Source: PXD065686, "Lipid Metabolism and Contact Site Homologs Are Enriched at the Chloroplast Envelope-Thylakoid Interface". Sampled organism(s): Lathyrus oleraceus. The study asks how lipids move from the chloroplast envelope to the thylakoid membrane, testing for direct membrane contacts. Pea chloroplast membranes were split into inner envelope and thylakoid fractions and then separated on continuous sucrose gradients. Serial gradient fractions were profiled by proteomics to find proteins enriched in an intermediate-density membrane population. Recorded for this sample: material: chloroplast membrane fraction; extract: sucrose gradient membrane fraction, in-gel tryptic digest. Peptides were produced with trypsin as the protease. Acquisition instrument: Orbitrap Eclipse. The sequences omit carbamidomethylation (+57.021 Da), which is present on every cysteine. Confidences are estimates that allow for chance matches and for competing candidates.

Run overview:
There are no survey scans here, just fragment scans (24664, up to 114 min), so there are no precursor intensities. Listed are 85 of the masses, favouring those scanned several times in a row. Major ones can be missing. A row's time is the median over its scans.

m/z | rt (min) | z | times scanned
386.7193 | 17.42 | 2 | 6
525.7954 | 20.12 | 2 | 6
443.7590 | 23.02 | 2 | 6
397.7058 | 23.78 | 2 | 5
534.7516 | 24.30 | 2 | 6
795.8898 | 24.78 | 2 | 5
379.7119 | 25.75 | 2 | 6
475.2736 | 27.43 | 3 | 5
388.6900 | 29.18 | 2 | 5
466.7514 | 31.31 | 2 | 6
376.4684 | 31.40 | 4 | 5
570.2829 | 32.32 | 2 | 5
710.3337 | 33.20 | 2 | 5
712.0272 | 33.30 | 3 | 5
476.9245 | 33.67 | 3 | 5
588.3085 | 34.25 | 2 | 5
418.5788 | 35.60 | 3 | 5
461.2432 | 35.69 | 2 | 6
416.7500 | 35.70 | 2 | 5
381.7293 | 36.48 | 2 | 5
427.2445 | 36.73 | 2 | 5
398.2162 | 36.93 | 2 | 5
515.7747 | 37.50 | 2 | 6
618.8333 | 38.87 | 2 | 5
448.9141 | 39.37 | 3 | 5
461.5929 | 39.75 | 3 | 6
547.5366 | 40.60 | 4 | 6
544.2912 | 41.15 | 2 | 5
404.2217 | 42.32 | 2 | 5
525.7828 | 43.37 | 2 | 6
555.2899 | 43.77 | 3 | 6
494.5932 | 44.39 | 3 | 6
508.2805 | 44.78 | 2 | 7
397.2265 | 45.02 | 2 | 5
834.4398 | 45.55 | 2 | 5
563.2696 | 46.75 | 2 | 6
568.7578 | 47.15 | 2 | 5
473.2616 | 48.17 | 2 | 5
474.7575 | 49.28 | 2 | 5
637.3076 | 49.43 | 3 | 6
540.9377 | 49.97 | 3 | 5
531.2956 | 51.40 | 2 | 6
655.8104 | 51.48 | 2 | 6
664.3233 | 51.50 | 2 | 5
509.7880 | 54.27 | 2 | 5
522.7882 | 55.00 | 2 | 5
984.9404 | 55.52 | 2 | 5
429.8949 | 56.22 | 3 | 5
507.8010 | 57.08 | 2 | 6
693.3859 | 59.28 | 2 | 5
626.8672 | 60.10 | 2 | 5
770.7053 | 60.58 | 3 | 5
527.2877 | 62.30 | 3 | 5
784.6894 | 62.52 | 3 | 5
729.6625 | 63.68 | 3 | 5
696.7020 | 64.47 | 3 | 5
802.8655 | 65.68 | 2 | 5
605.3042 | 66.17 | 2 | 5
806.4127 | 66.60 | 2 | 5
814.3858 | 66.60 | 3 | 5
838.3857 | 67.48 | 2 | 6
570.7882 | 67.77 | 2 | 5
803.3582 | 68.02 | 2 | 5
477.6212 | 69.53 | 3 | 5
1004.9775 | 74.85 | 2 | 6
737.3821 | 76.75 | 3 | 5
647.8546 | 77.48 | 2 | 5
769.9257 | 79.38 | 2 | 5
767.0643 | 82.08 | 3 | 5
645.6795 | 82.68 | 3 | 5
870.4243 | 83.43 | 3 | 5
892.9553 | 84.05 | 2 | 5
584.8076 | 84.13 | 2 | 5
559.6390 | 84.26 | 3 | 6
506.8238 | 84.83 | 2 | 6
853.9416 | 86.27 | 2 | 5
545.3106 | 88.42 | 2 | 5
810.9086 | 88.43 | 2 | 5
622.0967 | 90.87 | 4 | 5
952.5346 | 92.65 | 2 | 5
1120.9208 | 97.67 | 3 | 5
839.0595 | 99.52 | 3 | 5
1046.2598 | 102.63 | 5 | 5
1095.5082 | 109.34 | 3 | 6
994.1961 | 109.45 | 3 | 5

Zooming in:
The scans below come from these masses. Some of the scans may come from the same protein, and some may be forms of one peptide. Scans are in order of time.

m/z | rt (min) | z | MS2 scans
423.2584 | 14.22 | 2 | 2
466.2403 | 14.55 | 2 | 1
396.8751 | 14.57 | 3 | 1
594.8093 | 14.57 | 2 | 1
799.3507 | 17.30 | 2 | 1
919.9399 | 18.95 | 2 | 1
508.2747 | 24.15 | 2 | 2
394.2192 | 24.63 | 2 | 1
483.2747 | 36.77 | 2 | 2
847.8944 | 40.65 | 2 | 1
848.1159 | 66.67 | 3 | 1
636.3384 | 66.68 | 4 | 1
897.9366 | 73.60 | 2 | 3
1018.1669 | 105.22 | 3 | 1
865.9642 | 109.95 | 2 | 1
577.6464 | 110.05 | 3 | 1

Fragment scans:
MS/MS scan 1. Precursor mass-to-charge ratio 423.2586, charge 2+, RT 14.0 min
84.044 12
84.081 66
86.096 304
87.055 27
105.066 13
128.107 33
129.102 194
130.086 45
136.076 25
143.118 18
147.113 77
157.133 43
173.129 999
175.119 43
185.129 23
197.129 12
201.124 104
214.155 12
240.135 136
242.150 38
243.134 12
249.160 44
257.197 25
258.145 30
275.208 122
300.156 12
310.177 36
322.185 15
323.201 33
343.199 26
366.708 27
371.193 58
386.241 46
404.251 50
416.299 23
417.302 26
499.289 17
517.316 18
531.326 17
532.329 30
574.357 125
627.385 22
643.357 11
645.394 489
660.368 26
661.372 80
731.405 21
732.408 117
Explained peaks:
147.11: y1 +K
275.21: y2 +K
404.25: y3 +E
574.36: y5 +GI
645.39: y6 +A
323.20: y6 2+
201.12: b2 +SI
129.10: y1-H2O
130.09: y1-NH3
257.20: y2-H2O
386.24: y3-H2O
627.39: y6-H2O
173.13: a2
240.14: int(EK-H2O)
242.15: int(IAG)
243.13: int(IE)
258.15: int(EK)
300.16: int(GIE)
371.19: int(AGIE)
84.04: immonium E-H2O
84.08: immonium K-NH3
86.10: immonium L/I
Best candidate: SIAGIEKK
How sure: almost certain, 99%
Probable co-eluting peptide: IAEDLKR, charge 2, m/z 422.75; its peaks: y1 175.12, b2 185.13, y3 416.30, y4 531.33, y5 660.37, y6 731.41

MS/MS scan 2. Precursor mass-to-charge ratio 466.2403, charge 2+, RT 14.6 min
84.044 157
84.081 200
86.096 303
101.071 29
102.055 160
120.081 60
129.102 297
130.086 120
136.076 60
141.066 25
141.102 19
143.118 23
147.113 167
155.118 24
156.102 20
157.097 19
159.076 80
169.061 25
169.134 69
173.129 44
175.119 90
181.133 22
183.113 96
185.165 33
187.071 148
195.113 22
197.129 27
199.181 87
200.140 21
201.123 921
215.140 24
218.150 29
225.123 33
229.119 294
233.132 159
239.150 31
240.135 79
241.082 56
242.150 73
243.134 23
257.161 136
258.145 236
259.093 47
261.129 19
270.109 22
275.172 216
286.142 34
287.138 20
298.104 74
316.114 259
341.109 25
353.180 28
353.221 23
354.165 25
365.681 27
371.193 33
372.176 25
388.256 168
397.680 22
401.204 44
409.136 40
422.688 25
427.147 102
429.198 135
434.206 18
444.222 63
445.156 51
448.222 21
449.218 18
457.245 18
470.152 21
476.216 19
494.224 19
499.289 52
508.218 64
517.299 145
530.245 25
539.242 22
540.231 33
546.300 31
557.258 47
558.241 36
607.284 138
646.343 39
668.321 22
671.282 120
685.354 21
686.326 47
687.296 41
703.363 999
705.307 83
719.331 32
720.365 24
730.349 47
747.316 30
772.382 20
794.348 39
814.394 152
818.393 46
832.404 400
Explained peaks:
147.11: y1 +K
275.17: y2 +Q
388.26: y3 +L
517.30: y4 +E
646.34: y5 +E
703.36: y6 +G
832.40: y7 +E
229.12: b2 +VE
286.14: b3 +G
129.10: y1-H2O
130.09: y1-NH3
257.16: y2-H2O
499.29: y4-H2O
685.35: y6-H2O
814.39: y7-H2O
201.12: a2
258.15: a3
159.08: int(EG-CO)
169.06: int(EG-H2O)
187.07: int(EG)
215.14: int(EL-CO)
225.12: int(EL-H2O)
241.08: int(EE-H2O)
242.15: int(LQ)
243.13: int(EL)
259.09: int(EE)
298.10: int(EGE-H2O)
316.11: int(EGE)
353.18: int(ELQ-H2O)
354.17: int(EEL-H2O)
371.19: int(ELQ)
372.18: int(EEL)
429.20: int(GEEL)
445.16: int(EGEE)
84.04: immonium E-H2O
84.08: immonium K-NH3
86.10: immonium L/I
101.07: immonium Q
102.06: immonium E
Best candidate: VEGEELQK
How sure: almost certain, 99%

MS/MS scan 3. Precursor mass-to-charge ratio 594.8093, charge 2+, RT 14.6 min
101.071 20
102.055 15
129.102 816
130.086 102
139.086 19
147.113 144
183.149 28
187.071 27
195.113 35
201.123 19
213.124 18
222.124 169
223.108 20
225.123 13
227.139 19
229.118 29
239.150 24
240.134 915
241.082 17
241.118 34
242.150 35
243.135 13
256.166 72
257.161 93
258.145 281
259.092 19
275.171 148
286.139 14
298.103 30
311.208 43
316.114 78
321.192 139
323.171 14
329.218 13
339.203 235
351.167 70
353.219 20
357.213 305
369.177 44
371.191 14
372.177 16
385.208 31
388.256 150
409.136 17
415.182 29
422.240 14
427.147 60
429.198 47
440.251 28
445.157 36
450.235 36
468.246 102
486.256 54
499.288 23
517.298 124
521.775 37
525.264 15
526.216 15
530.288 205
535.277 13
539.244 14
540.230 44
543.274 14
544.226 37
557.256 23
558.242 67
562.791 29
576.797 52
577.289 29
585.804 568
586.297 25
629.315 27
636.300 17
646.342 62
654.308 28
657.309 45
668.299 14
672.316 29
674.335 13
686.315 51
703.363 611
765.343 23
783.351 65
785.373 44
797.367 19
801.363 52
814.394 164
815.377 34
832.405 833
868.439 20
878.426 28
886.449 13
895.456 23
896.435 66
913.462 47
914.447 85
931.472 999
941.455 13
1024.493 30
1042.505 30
Relative to scan 2, this peptide measures about 257.14 Da heavier. Shared peaks include that scan's y1, y2, y3, y4, y5, y6 and y7. Shifted by that mass: that scan's b2 to 486.26 (b4 here), b3 to 543.27 (b5 here).
Explained peaks:
147.11: y1 +K
275.17: y2 +Q
388.26: y3 +L
517.30: y4 +E
646.34: y5 +E
703.36: y6 +G
832.41: y7 +E
931.47: y8 +V
530.29: y9 2+ +K
258.15: b2 +EK
357.21: b3 +V
486.26: b4 +E
543.27: b5 +G
672.32: b6 +E
801.36: b7 +E
914.45: b8 +L
1042.51: b9 +Q
129.10: y1-H2O
130.09: y1-NH3
257.16: y2-H2O
499.29: y4-H2O
629.32: y5-NH3
814.39: y7-H2O
815.38: y7-NH3
913.46: y8-H2O
521.78: y9-NH3 2+
240.13: b2-H2O
241.12: b2-NH3
339.20: b3-H2O
468.25: b4-H2O
525.26: b5-H2O
654.31: b6-H2O
783.35: b7-H2O
896.44: b8-H2O
1024.49: b9-H2O
102.06: a1
329.22: a3
886.45: a8
585.80: precursor-H2O 2+
586.30: precursor-NH3 2+
187.07: int(EG)
201.12: int(VE-CO)
225.12: int(EL-H2O)
229.12: int(VE)
241.08: int(EE-H2O)
242.15: int(LQ)
243.14: int(EL)
259.09: int(EE)
286.14: int(VEG)
298.10: int(EGE-H2O)
316.11: int(EGE)
371.19: int(ELQ)
372.18: int(EEL)
415.18: int(VEGE)
429.20: int(GEEL)
445.16: int(EGEE)
101.07: immonium Q
Best candidate: EKVEGEELQK
How sure: almost certain, 99%

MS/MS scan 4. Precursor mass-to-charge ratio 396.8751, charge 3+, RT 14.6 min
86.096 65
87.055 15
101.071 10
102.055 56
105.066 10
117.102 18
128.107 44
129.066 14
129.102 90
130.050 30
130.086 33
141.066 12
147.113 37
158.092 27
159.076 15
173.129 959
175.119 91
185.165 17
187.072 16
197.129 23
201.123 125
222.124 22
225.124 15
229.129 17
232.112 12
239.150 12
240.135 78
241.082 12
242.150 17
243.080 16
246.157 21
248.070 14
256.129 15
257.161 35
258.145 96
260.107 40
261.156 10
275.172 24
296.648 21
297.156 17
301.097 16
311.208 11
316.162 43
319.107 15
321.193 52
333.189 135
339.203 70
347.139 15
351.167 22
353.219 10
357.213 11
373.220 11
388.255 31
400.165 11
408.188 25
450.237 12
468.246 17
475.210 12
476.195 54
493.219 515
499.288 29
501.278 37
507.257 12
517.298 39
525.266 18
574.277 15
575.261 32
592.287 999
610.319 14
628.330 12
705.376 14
The same neutral mass as scan 3, at another charge and at about the same time. The peaks in common include that scan's b2, b3, y1, y2, y3 and y4.
Explained peaks:
147.11: y1 +K
275.17: y2 +Q
388.26: y3 +L
517.30: y4 +E
258.15: b2 +EK
357.21: b3 +V
129.10: y1-H2O
130.09: y1-NH3
257.16: y2-H2O
499.29: y4-H2O
628.33: y5-H2O
408.19: y7-NH3 2+
240.14: b2-H2O
339.20: b3-H2O
468.25: b4-H2O
525.27: b5-H2O
102.06: a1
86.10: immonium L/I
101.07: immonium Q
Best candidate: EKVEGEELQK
How sure: highly likely, 90%

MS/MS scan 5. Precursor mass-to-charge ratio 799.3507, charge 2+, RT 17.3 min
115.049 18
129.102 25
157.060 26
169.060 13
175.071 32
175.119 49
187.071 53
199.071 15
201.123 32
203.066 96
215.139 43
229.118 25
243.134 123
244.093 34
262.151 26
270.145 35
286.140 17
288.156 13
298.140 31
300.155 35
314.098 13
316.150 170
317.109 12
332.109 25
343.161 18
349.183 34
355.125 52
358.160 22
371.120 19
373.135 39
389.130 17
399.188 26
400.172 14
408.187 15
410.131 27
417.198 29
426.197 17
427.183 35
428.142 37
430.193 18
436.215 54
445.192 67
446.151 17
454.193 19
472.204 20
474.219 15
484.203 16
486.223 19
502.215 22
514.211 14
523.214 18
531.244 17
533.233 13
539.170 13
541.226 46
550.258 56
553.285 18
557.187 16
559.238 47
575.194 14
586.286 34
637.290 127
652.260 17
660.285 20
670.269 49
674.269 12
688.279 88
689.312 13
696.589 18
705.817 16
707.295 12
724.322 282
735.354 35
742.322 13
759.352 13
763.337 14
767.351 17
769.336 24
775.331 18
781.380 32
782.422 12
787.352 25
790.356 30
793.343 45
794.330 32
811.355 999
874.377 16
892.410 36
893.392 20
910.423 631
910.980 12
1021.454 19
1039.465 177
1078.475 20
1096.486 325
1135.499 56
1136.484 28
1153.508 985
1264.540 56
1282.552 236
Explained peaks:
175.12: y1 +R
262.15: y2 +S
349.18: y3 +S
436.22: y4 +S
550.26: y5 +N
637.29: y6 +S
724.32: y7 +S
811.36: y8 +S
910.42: y9 +V
1039.47: y10 +E
1096.49: y11 +G
1153.51: y12 +G
1282.55: y13 +E
203.07: b2 +SD
316.15: b3 +L
445.19: b4 +E
502.22: b5 +G
559.24: b6 +G
688.28: b7 +E
787.35: b8 +V
874.38: b9 +S
533.23: y5-NH3
707.30: y7-NH3
793.34: y8-H2O
794.33: y8-NH3
892.41: y9-H2O
893.39: y9-NH3
1021.45: y10-H2O
1078.48: y11-H2O
1135.50: y12-H2O
1136.48: y12-NH3
1264.54: y13-H2O
689.31: y14-H2O 2+
298.14: b3-H2O
427.18: b4-H2O
484.20: b5-H2O
541.23: b6-H2O
670.27: b7-H2O
769.34: b8-H2O
175.07: a2
288.16: a3
417.20: a4
474.22: a5
531.24: a6
660.29: a7
759.35: a8
115.05: int(GG)
169.06: int(EG-H2O)
187.07: int(EG)
201.12: int(DL-CO)
215.14: int(LE-CO)
229.12: int(DL)
243.13: int(LE)
244.09: int(EGG)
286.14: int(GEV)
300.16: int(LEG)
343.16: int(GGEV)
358.16: int(DLE)
373.14: int(EGGE)
Best candidate: SDLEGGEVSSSNSSSR
How sure: almost certain, 99%

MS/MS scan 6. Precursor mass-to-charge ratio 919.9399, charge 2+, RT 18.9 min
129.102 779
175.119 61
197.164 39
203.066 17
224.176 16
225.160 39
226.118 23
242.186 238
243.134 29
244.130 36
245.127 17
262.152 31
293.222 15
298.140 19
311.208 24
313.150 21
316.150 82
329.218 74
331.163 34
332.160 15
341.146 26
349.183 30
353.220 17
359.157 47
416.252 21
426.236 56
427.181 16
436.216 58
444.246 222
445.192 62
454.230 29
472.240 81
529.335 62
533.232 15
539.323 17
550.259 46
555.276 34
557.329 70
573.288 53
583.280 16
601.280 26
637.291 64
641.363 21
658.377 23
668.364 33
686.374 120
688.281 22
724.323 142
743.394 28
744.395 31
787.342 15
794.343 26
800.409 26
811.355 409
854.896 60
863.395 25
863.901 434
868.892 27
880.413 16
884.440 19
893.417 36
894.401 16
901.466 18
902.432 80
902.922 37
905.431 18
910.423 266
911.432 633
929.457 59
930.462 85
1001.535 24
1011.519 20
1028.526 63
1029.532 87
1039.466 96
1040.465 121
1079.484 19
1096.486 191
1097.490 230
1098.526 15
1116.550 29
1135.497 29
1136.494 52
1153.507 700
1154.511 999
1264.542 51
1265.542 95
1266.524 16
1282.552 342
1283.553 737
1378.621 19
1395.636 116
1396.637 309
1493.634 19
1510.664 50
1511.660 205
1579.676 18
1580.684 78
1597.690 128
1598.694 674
Compared with scan 5, the neutral mass is about 241.18 Da heavier. Recurring here: that scan's y6, y7, y8, y9, y10, y11, y12 and y13. Shifted by that mass: scan 5's b2 to 444.25 (b4 here), b3 to 557.33 (b5 here), b4 to 686.37 (b6 here), b5 to 743.39 (b7 here), b6 to 800.41 (b8 here).
Explained peaks:
175.12: y1 +R
262.15: y2 +S
349.18: y3 +S
436.22: y4 +S
550.26: y5 +N
637.29: y6 +S
724.32: y7 +S
811.36: y8 +S
910.42: y9 +V
1039.47: y10 +E
1096.49: y11 +G
1153.51: y12 +G
1282.55: y13 +E
1395.64: y14 +L
1510.66: y15 +D
1597.69: y16 +S
863.40: y17 2+ +K
242.19: b2 +LK
329.22: b3 +S
444.25: b4 +D
557.33: b5 +L
686.37: b6 +E
743.39: b7 +G
800.41: b8 +G
929.46: b9 +E
1028.53: b10 +V
245.13: y2-NH3
332.16: y3-NH3
533.23: y5-NH3
1135.50: y12-H2O
1264.54: y13-H2O
1378.62: y14-NH3
1493.63: y15-NH3
1579.68: y16-H2O
224.18: b2-H2O
225.16: b2-NH3
311.21: b3-H2O
426.24: b4-H2O
539.32: b5-H2O
668.36: b6-H2O
1098.53: b11-NH3
416.25: a4
529.34: a5
658.38: a6
901.47: a9
911.43: precursor-NH3 2+
203.07: int(SD)
243.13: int(LE)
298.14: int(SDL-H2O)
313.15: int(KSD-H2O)
316.15: int(SDL)
331.16: int(KSD)
445.19: int(SDLE)
1040.47: y10 isotope
1097.49: y11 isotope
1154.51: y12 isotope
Best candidate: LKSDLEGGEVSSSNSSSR
How sure: almost certain, 99%

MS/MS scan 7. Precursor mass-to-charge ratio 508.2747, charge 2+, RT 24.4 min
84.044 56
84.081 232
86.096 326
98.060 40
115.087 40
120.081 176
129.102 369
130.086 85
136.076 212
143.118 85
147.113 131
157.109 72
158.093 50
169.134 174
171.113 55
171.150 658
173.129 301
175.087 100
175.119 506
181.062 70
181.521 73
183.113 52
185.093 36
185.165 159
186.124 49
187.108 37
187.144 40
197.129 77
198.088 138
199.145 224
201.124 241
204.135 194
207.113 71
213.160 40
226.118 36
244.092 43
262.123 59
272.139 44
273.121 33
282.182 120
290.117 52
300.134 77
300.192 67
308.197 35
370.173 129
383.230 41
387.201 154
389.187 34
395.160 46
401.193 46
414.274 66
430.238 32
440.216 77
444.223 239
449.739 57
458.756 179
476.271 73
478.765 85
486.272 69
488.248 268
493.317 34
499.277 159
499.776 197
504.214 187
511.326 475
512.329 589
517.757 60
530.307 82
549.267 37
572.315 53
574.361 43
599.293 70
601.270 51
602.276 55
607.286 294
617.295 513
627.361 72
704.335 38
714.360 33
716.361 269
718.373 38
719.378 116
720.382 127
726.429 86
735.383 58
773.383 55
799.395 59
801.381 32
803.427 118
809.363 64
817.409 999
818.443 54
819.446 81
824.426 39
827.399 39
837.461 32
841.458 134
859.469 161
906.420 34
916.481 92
Explained peaks:
175.12: y1 +R
387.20: y3 +PD
488.25: y4 +T
617.30: y5 +E
716.36: y6 +V
817.41: y7 +T
916.48: y8 +V
199.15: b2 +VV
300.19: b3 +T
157.11: y1-H2O
158.09: y1-NH3
272.14: y2-H2O
273.12: y2-NH3
370.17: y3-NH3
799.40: y7-H2O
449.74: y8-H2O 2+
282.18: b3-H2O
171.15: a2
499.28: precursor-H2O 2+
84.04: immonium E-H2O
499.78: precursor-H2O 2+ isotope
Best candidate: VVTVETPDR
How sure: almost certain, 99%

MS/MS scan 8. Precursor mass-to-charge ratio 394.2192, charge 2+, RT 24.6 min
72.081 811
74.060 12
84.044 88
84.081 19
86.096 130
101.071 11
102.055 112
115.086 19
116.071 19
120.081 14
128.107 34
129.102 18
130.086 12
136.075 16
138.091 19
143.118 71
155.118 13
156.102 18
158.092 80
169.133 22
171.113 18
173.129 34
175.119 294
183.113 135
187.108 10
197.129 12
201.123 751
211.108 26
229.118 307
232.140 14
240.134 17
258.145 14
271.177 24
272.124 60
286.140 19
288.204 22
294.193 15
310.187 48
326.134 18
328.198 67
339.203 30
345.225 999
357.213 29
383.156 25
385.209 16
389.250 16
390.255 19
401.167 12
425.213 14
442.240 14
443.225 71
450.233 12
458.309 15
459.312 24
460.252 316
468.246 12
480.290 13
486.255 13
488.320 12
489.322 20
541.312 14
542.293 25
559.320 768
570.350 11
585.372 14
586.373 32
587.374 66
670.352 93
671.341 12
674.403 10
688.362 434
Explained peaks:
175.12: y1 +R
288.20: y2 +I
345.23: y3 +G
460.25: y4 +D
559.32: y5 +V
688.36: y6 +E
229.12: b2 +VE
158.09: y1-NH3
271.18: y2-NH3
328.20: y3-NH3
442.24: y4-H2O
443.23: y4-NH3
541.31: y5-H2O
542.29: y5-NH3
670.35: y6-H2O
671.34: y6-NH3
211.11: b2-H2O
201.12: a2
143.12: int(GI-CO)
171.11: int(GI)
272.12: int(VDG)
286.14: int(DGI)
385.21: int(VDGI)
401.17: int(EVDG)
72.08: immonium V
84.04: immonium E-H2O
86.10: immonium L/I
102.06: immonium E
Best candidate: VEVDGIR
How sure: almost certain, 99%

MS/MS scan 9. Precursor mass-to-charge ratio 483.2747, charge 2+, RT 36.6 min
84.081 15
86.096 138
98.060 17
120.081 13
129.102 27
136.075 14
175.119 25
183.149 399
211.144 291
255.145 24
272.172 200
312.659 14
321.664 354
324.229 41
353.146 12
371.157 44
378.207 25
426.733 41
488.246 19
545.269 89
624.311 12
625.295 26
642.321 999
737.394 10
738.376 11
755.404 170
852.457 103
Explained peaks:
175.12: y1 +R
272.17: y2 +P
488.25: y4 +SE
545.27: y5 +G
642.32: y6 +P
321.66: y6 2+
755.40: y7 +L
378.21: y7 2+
852.46: y8 +P
426.73: y8 2+
211.14: b2 +IP
324.23: b3 +L
255.15: y2-NH3
624.31: y6-H2O
625.30: y6-NH3
312.66: y6-H2O 2+
737.39: y7-H2O
738.38: y7-NH3
183.15: a2
371.16: int(PGSE)
86.10: immonium L/I
Best candidate: IPLPGSEPR
How sure: almost certain, 99%

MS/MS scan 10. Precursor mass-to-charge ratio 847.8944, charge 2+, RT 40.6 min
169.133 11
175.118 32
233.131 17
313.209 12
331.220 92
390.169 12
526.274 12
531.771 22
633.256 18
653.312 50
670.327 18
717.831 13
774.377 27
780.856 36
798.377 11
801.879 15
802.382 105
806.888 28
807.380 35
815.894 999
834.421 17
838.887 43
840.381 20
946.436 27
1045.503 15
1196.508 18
Explained peaks:
175.12: y1 +R
331.22: y2 +R
834.42: y7
531.77: y9 2+ +VE
653.31: y11 2+ +NE
717.83: y12 2+ +E
774.38: y13 2+ +L
390.17: b3 +M[Oxidation]LE
633.26: b5 +NE
313.21: y2-H2O
526.27: y4-NH3
670.33: y6-NH3
946.44: y8-NH3
1045.50: y9-NH3
233.13: a2
815.89: precursor-CH4SO 2+
838.89: precursor-H2O 2+
Best candidate: M[Oxidation]LENEVEFGSPDRR
How sure: almost certain, 99%

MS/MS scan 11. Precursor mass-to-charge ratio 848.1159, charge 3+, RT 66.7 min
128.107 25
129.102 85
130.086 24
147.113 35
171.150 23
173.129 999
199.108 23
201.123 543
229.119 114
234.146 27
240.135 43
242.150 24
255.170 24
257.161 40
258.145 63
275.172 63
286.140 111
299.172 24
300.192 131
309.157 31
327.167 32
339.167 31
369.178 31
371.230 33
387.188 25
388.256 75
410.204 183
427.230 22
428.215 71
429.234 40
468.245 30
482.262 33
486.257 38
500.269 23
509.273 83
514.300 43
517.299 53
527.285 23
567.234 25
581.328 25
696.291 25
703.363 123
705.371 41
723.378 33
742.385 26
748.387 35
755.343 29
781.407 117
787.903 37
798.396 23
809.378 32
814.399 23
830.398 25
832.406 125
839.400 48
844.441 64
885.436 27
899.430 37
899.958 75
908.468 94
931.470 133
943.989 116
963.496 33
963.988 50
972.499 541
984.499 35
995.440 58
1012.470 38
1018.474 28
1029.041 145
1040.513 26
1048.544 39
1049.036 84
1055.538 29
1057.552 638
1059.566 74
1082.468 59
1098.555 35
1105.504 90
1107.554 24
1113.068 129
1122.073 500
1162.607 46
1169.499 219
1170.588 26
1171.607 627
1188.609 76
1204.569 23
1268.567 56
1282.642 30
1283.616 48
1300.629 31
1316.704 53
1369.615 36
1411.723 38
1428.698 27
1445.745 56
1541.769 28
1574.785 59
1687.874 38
Against scan 3, this peptide measures about 1353.72 Da heavier. Shared peaks include scan 3's y1, y2, y3, y4, y6, y7 and y8.
Explained peaks:
147.11: y1 +K
275.17: y2 +Q
388.26: y3 +L
517.30: y4 +E
703.36: y6 +GE
832.41: y7 +E
931.47: y8 +V
1059.57: y9 +K
1188.61: y10 +E
1316.70: y11 +K
1445.75: y12 +E
723.38: y12 2+
1574.79: y13 +E
787.90: y13 2+
1687.87: y14 +L
844.44: y14 2+
908.47: y15 2+ +Q
943.99: y16 2+ +A
972.50: y17 2+ +G
1029.04: y18 2+ +L
1057.55: y19 2+ +G
1122.07: y20 2+ +E
748.39: y20 3+
1171.61: y21 2+ +V
781.41: y21 3+
201.12: b2 +TV
300.19: b3 +V
429.23: b4 +E
486.26: b5 +G
742.39: b14 2+
129.10: y1-H2O
130.09: y1-NH3
257.16: y2-H2O
258.15: y2-NH3
371.23: y3-NH3
500.27: y4-NH3
814.40: y7-H2O
899.96: y15-NH3 2+
963.50: y17-H2O 2+
963.99: y17-NH3 2+
1048.54: y19-H2O 2+
1049.04: y19-NH3 2+
1113.07: y20-H2O 2+
1162.61: y21-H2O 2+
468.25: b5-H2O
581.33: b6-H2O
173.13: a2
229.12: int(VE)
242.15: int(QL)
286.14: int(VEG)
299.17: int(GLGA)
369.18: int(EEK-H2O)
387.19: int(EEK)
Best candidate: TVVEGLGAQLEEKEKVEGEELQK
How sure: almost certain, 99%

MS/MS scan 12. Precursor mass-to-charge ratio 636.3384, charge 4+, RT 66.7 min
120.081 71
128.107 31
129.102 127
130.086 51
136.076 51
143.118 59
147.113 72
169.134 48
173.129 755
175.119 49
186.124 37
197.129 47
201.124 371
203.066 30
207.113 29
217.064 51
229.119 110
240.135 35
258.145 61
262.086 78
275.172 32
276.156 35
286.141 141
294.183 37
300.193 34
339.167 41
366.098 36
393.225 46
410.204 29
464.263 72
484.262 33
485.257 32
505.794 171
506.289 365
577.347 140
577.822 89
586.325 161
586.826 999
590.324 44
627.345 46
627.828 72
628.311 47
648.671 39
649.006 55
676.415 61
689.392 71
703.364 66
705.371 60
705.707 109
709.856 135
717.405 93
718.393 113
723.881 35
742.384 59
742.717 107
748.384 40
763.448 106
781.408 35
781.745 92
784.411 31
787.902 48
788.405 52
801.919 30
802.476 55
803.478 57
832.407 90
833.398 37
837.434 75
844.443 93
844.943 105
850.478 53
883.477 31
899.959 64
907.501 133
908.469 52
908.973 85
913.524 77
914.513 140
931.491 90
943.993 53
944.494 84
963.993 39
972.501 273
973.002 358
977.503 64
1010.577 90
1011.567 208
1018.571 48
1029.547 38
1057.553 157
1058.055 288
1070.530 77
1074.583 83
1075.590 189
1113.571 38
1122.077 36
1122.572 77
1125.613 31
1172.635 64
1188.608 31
Same neutral mass as scan 11, in a different charge state and at about the same time. Shared peaks include scan 11's y14 2+, y15 2+, y16 2+, y17 2+, y19 2+, y20 2+, y20 3+ and y21 3+.
Explained peaks:
147.11: y1 +K
275.17: y2 +Q
703.36: y6
832.41: y7 +E
1188.61: y10 +EKV
787.90: y13 2+ +EEK
844.44: y14 2+ +L
908.47: y15 2+ +Q
943.99: y16 2+ +A
972.50: y17 2+ +G
648.67: y17 3+
1057.55: y19 2+ +GL
705.37: y19 3+
1122.08: y20 2+ +E
748.38: y20 3+
781.41: y21 3+ +V
201.12: b2 +TV
300.19: b3 +V
742.38: b14 2+
129.10: y1-H2O
130.09: y1-NH3
258.15: y2-NH3
899.96: y15-NH3 2+
963.99: y17-NH3 2+
1113.57: y20-NH3 2+
173.13: a2
286.14: int(VEG)
649.01: y17 3+ isotope
705.71: y19 3+ isotope
781.75: y21 3+ isotope
788.41: y13 2+ isotope
844.94: y14 2+ isotope
908.97: y15 2+ isotope
944.49: y16 2+ isotope
973.00: y17 2+ isotope
1058.06: y19 2+ isotope
1122.57: y20 2+ isotope
Best candidate: TVVEGLGAQLEEKEKVEGEELQK
How sure: almost certain, 99%

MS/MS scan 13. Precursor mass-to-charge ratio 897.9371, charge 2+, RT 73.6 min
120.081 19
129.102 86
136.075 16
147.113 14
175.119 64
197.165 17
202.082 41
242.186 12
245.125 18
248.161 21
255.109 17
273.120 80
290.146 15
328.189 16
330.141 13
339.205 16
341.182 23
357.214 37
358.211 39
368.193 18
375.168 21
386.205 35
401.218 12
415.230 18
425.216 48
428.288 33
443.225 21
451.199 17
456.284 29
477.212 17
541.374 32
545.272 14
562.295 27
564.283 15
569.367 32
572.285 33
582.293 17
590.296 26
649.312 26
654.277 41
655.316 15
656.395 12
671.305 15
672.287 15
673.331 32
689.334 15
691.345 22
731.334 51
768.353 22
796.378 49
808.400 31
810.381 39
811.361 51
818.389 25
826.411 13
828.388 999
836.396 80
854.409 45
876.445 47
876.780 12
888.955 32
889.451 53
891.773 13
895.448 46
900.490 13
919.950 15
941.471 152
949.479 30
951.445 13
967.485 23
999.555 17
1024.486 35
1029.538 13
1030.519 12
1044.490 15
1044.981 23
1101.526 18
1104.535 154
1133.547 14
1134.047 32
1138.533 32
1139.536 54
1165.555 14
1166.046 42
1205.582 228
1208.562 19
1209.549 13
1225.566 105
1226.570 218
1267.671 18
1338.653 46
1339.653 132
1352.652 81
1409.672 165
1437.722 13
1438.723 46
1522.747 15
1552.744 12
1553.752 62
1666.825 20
Explained peaks:
175.12: y1 +R
290.15: y2 +D
731.33: y6
828.39: y7 +P
941.47: y8 +I
1104.54: y9 +Y
1205.58: y10 +T
1352.65: y11 +F
1409.67: y12 +G
1522.75: y13 +L
202.08: b3 +SGG
273.12: b4 +A
386.21: b5 +L
443.23: b6 +G
590.30: b7 +F
691.35: b8 +T
854.41: b9 +Y
967.49: b10 +I
810.38: y7-H2O
811.36: y7-NH3
255.11: b4-H2O
368.19: b5-H2O
425.22: b6-H2O
572.29: b7-H2O
673.33: b8-H2O
836.40: b9-H2O
949.48: b10-H2O
245.13: a4
358.21: a5
415.23: a6
826.41: a9
654.28: int(PPTNED)
120.08: immonium F
136.08: immonium Y
Best candidate: SGGALGFTYIPPTNEDR
How sure: almost certain, 99%
Probable co-eluting peptide: KLDVISNEVFSNCLR, charge 2, m/z 897.46; its peaks: b2 242.19, b3 357.21, b4 456.28, b5 569.37, y5 649.31, b6 656.40, y6 796.38, y7 895.45, y8 1024.49, y9 1138.53, y10 1225.57, y11 1338.65, y12 1437.72, y13 1552.74

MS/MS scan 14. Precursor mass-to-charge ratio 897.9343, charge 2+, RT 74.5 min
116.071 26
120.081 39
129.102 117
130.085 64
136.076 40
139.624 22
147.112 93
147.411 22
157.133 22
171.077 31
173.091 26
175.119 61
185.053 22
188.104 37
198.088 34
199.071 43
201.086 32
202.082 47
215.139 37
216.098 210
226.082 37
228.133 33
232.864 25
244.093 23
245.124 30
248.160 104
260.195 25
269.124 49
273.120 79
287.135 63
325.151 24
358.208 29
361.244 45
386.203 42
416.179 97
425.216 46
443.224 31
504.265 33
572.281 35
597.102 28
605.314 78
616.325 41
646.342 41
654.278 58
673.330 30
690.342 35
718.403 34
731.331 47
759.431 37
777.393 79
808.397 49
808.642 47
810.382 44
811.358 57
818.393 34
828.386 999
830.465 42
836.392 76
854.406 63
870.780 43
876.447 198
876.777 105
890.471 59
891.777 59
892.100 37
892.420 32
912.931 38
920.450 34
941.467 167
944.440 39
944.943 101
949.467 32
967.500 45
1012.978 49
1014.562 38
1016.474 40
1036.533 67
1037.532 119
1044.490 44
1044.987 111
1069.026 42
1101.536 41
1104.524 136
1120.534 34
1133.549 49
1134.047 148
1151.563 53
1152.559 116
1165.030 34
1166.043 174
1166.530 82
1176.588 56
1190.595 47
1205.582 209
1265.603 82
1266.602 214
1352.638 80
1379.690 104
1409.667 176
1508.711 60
The same precursor as scan 13. Shared peaks include that scan's y1, y6, y7, y8, y9, y10, y11 and y12.
Explained peaks:
175.12: y1 +R
731.33: y6
828.39: y7 +P
941.47: y8 +I
1104.52: y9 +Y
1205.58: y10 +T
1352.64: y11 +F
1409.67: y12 +G
202.08: b3 +SGG
273.12: b4 +A
386.20: b5 +L
443.22: b6 +G
854.41: b9 +FTY
810.38: y7-H2O
811.36: y7-NH3
425.22: b6-H2O
572.28: b7-H2O
673.33: b8-H2O
836.39: b9-H2O
949.47: b10-H2O
245.12: a4
358.21: a5
120.08: immonium F
136.08: immonium Y
Best candidate: SGGALGFTYIPPTNEDR
How sure: almost certain, 99%
Probable co-eluting peptide: NTAEINDGNFITDEIK, charge 2, m/z 897.43; its peaks: y1 147.11, b2 216.10, y2 260.20, b3 287.14, b4 416.18, y4 504.27, y5 605.31, y9 1036.53, y10 1151.56, y11 1265.60

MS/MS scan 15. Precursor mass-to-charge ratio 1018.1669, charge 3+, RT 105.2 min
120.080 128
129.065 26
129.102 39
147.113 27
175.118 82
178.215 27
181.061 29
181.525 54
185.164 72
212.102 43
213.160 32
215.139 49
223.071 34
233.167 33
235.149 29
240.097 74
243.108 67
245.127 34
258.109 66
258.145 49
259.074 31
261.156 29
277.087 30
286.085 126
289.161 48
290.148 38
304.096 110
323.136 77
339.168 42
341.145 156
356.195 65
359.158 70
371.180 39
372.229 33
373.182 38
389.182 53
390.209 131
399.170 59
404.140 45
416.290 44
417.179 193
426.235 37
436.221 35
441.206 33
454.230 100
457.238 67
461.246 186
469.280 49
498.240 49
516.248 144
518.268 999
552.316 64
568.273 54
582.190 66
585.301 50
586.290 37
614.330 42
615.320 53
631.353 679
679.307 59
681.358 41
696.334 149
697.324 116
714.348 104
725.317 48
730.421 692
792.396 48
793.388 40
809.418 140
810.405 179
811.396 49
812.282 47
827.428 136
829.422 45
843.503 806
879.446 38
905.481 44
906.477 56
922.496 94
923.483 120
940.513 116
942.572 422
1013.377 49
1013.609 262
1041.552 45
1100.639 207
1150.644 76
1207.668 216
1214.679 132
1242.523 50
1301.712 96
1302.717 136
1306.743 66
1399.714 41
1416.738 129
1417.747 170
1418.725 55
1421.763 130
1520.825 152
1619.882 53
Explained peaks:
175.12: y1 +R
289.16: y2 +N
390.21: y3 +T
461.25: y4 +A
518.27: y5 +G
631.35: y6 +L
730.42: y7 +V
843.50: y8 +I
942.57: y9 +V
1013.61: y10 +A
1100.64: y11 +S
1214.68: y12 +N
1301.71: y13 +S
1416.74: y14 +D
258.11: b2 +EQ
359.16: b3 +T
586.29: b5 +LN
714.35: b6 +Q
827.43: b7 +L
940.51: b8 +L
1041.55: b9 +T
373.18: y3-NH3
614.33: y6-NH3
1399.71: y14-NH3
240.10: b2-H2O
341.15: b3-H2O
454.23: b4-H2O
568.27: b5-H2O
696.33: b6-H2O
697.32: b6-NH3
809.42: b7-H2O
810.41: b7-NH3
922.50: b8-H2O
923.48: b8-NH3
129.07: int(GA)
185.16: int(VI-CO)
213.16: int(VI)
215.14: int(TL)
243.11: int(NQ)
258.15: int(SAV)
259.07: int(EM[Oxidation]-H2O)
277.09: int(EM[Oxidation])
356.20: int(LNQ)
404.14: int(DSNS)
457.24: int(QTLN)
469.28: int(LNQL)
120.08: immonium F
1302.72: y13 isotope
1417.75: y14 isotope
Best candidate: EQTLNQLLTEM[Oxidation]DGFDSNSAVIVLGATNR
How sure: almost certain, 99%

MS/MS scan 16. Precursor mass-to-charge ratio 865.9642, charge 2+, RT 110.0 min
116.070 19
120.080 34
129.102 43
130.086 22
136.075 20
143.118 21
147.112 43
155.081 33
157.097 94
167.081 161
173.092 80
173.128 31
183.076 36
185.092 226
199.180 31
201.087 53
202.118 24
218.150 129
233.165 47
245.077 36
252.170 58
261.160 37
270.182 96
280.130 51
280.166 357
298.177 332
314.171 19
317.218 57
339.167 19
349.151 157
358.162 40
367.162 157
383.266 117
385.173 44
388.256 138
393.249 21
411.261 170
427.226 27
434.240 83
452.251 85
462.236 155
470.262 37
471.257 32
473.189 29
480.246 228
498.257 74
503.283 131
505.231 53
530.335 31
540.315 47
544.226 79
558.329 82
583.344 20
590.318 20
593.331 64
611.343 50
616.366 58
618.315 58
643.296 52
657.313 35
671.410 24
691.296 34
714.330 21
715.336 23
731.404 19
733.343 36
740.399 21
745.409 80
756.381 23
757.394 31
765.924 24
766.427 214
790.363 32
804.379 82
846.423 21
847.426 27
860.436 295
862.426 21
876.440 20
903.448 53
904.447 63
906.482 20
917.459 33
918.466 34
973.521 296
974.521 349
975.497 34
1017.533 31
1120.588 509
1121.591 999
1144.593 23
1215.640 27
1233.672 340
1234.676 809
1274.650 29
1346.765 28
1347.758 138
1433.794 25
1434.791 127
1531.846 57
Explained peaks:
147.11: y1 +K
218.15: y2 +A
317.22: y3 +V
388.26: y4 +A
503.28: y5 +D
616.37: y6 +I
745.41: y7 +E
860.44: y8 +D
973.52: y9 +I
1120.59: y10 +F
1233.67: y11 +I
1346.77: y12 +I
1433.79: y13 +S
765.92: y14 2+ +P
201.09: b2 +EA
385.17: b4 +PS
498.26: b5 +I
611.34: b6 +I
129.10: y1-H2O
130.09: y1-NH3
183.08: b2-H2O
280.13: b3-H2O
367.16: b4-H2O
480.25: b5-H2O
593.33: b6-H2O
740.40: b7-H2O
173.09: a2
470.26: a5
583.34: a6
280.17: int(PSI-H2O)
298.18: int(PSI)
358.16: int(IDE)
411.26: int(PSII)
473.19: int(DEID)
505.23: int(FIDE)
558.33: int(PSIIF)
671.41: int(PSIIFI)
120.08: immonium F
974.52: y9 isotope
Best candidate: EAPSIIFIDEIDAVAK
How sure: almost certain, 99%

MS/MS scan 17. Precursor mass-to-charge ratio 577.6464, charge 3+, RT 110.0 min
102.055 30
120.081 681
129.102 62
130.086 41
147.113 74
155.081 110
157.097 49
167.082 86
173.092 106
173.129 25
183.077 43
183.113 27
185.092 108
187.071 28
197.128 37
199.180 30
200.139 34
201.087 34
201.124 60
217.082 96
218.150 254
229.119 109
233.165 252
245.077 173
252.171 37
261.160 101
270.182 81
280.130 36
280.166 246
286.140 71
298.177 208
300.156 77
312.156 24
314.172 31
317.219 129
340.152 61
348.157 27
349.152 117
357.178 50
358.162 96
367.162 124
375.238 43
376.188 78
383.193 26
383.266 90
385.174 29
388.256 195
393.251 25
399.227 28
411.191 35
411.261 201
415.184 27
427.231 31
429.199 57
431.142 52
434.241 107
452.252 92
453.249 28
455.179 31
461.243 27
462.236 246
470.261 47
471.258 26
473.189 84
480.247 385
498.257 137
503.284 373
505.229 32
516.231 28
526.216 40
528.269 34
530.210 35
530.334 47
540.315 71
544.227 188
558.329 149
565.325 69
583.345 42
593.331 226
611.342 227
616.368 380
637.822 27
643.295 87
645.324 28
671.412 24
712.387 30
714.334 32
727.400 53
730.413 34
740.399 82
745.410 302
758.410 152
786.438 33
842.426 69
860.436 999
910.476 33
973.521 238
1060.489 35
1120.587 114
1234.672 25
The same neutral mass as scan 16, at another charge and at about the same time. Recurring here: scan 16's y3, y4, y5, y6, y7, y8, y9 and y10.
Explained peaks:
147.11: y1 +K
218.15: y2 +A
317.22: y3 +V
388.26: y4 +A
503.28: y5 +D
616.37: y6 +I
745.41: y7 +E
860.44: y8 +D
973.52: y9 +I
1120.59: y10 +F
201.09: b2 +EA
385.17: b4 +PS
498.26: b5 +I
611.34: b6 +I
758.41: b7 +F
129.10: y1-H2O
130.09: y1-NH3
200.14: y2-H2O
201.12: y2-NH3
727.40: y7-H2O
842.43: y8-H2O
183.08: b2-H2O
280.13: b3-H2O
367.16: b4-H2O
480.25: b5-H2O
593.33: b6-H2O
740.40: b7-H2O
102.06: a1
173.09: a2
357.18: a4
470.26: a5
583.35: a6
730.41: a7
157.10: int(PS-CO)
167.08: int(PS-H2O)
185.09: int(PS)
187.07: int(DA)
217.08: int(DE-CO)
229.12: int(ID)
233.17: int(IF-CO)
245.08: int(DE)
261.16: int(IF)
280.17: int(PSI-H2O)
286.14: int(DAV)
298.18: int(PSI)
300.16: int(IDA)
340.15: int(IDE-H2O)
358.16: int(IDE)
376.19: int(FID)
399.23: int(IDAV)
411.26: int(PSII)
429.20: int(EIDA)
473.19: int(DEID)
505.23: int(FIDE)
558.33: int(PSIIF)
671.41: int(PSIIFI)
120.08: immonium F
Best candidate: EAPSIIFIDEIDAVAK
How sure: almost certain, 99%

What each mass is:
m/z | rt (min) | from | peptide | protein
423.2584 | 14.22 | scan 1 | SIAGIEKK | ATP-dependent zinc metalloprotease FTSH 7 (A0A9D5BFK3)
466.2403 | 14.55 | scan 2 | VEGEELQK | ATP-dependent zinc metalloprotease FTSH 7 (A0A9D5BFK3)
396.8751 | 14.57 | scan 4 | EKVEGEELQK | ATP-dependent zinc metalloprotease FTSH 7 (A0A9D5BFK3)
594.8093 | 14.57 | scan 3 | EKVEGEELQK | ATP-dependent zinc metalloprotease FTSH 7 (A0A9D5BFK3)
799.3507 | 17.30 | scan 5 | SDLEGGEVSSSNSSSR | ATP-dependent zinc metalloprotease FTSH 7 (A0A9D5BFK3)
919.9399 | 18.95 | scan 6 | LKSDLEGGEVSSSNSSSR | ATP-dependent zinc metalloprotease FTSH 7 (A0A9D5BFK3)
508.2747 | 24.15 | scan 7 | VVTVETPDR | ATP-dependent zinc metalloprotease FTSH 7 (A0A9D5BFK3)
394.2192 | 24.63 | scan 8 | VEVDGIR | ATP-dependent zinc metalloprotease FTSH 7 (A0A9D5BFK3)
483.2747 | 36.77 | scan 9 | IPLPGSEPR | ATP-dependent zinc metalloprotease FTSH 7 (A0A9D5BFK3)
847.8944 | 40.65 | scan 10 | M[Oxidation]LENEVEFGSPDRR | ATP-dependent zinc metalloprotease FTSH 7 (A0A9D5BFK3)
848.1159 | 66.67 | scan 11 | TVVEGLGAQLEEKEKVEGEELQK | ATP-dependent zinc metalloprotease FTSH 7 (A0A9D5BFK3)
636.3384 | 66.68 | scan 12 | TVVEGLGAQLEEKEKVEGEELQK | ATP-dependent zinc metalloprotease FTSH 7 (A0A9D5BFK3)
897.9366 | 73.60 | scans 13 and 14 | SGGALGFTYIPPTNEDR | ATP-dependent zinc metalloprotease FTSH 7 (A0A9D5BFK3)
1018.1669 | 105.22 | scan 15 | EQTLNQLLTEM[Oxidation]DGFDSNSAVIVLGATNR | ATP-dependent zinc metalloprotease FTSH 7 (A0A9D5BFK3)
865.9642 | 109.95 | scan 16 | EAPSIIFIDEIDAVAK | ATP-dependent zinc metalloprotease FTSH 7 (A0A9D5BFK3)
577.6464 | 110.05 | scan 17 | EAPSIIFIDEIDAVAK | ATP-dependent zinc metalloprotease FTSH 7 (A0A9D5BFK3)

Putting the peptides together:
- Scans 1, 2, 3, 4, 5, 6, 7, 8, 9, 10, 11, 12, 13, 14, 15, 16 and 17: 13 peptides of ATP-dependent zinc metalloprotease FTSH 7 (KIW84_011674, A0A9D5BFK3). These scans cover residues 166-174, 199-205, 210-227, 262-275, 415-430, 445-472, 489-497, 567-574, 619-635 and 750-772 of its 801 residues.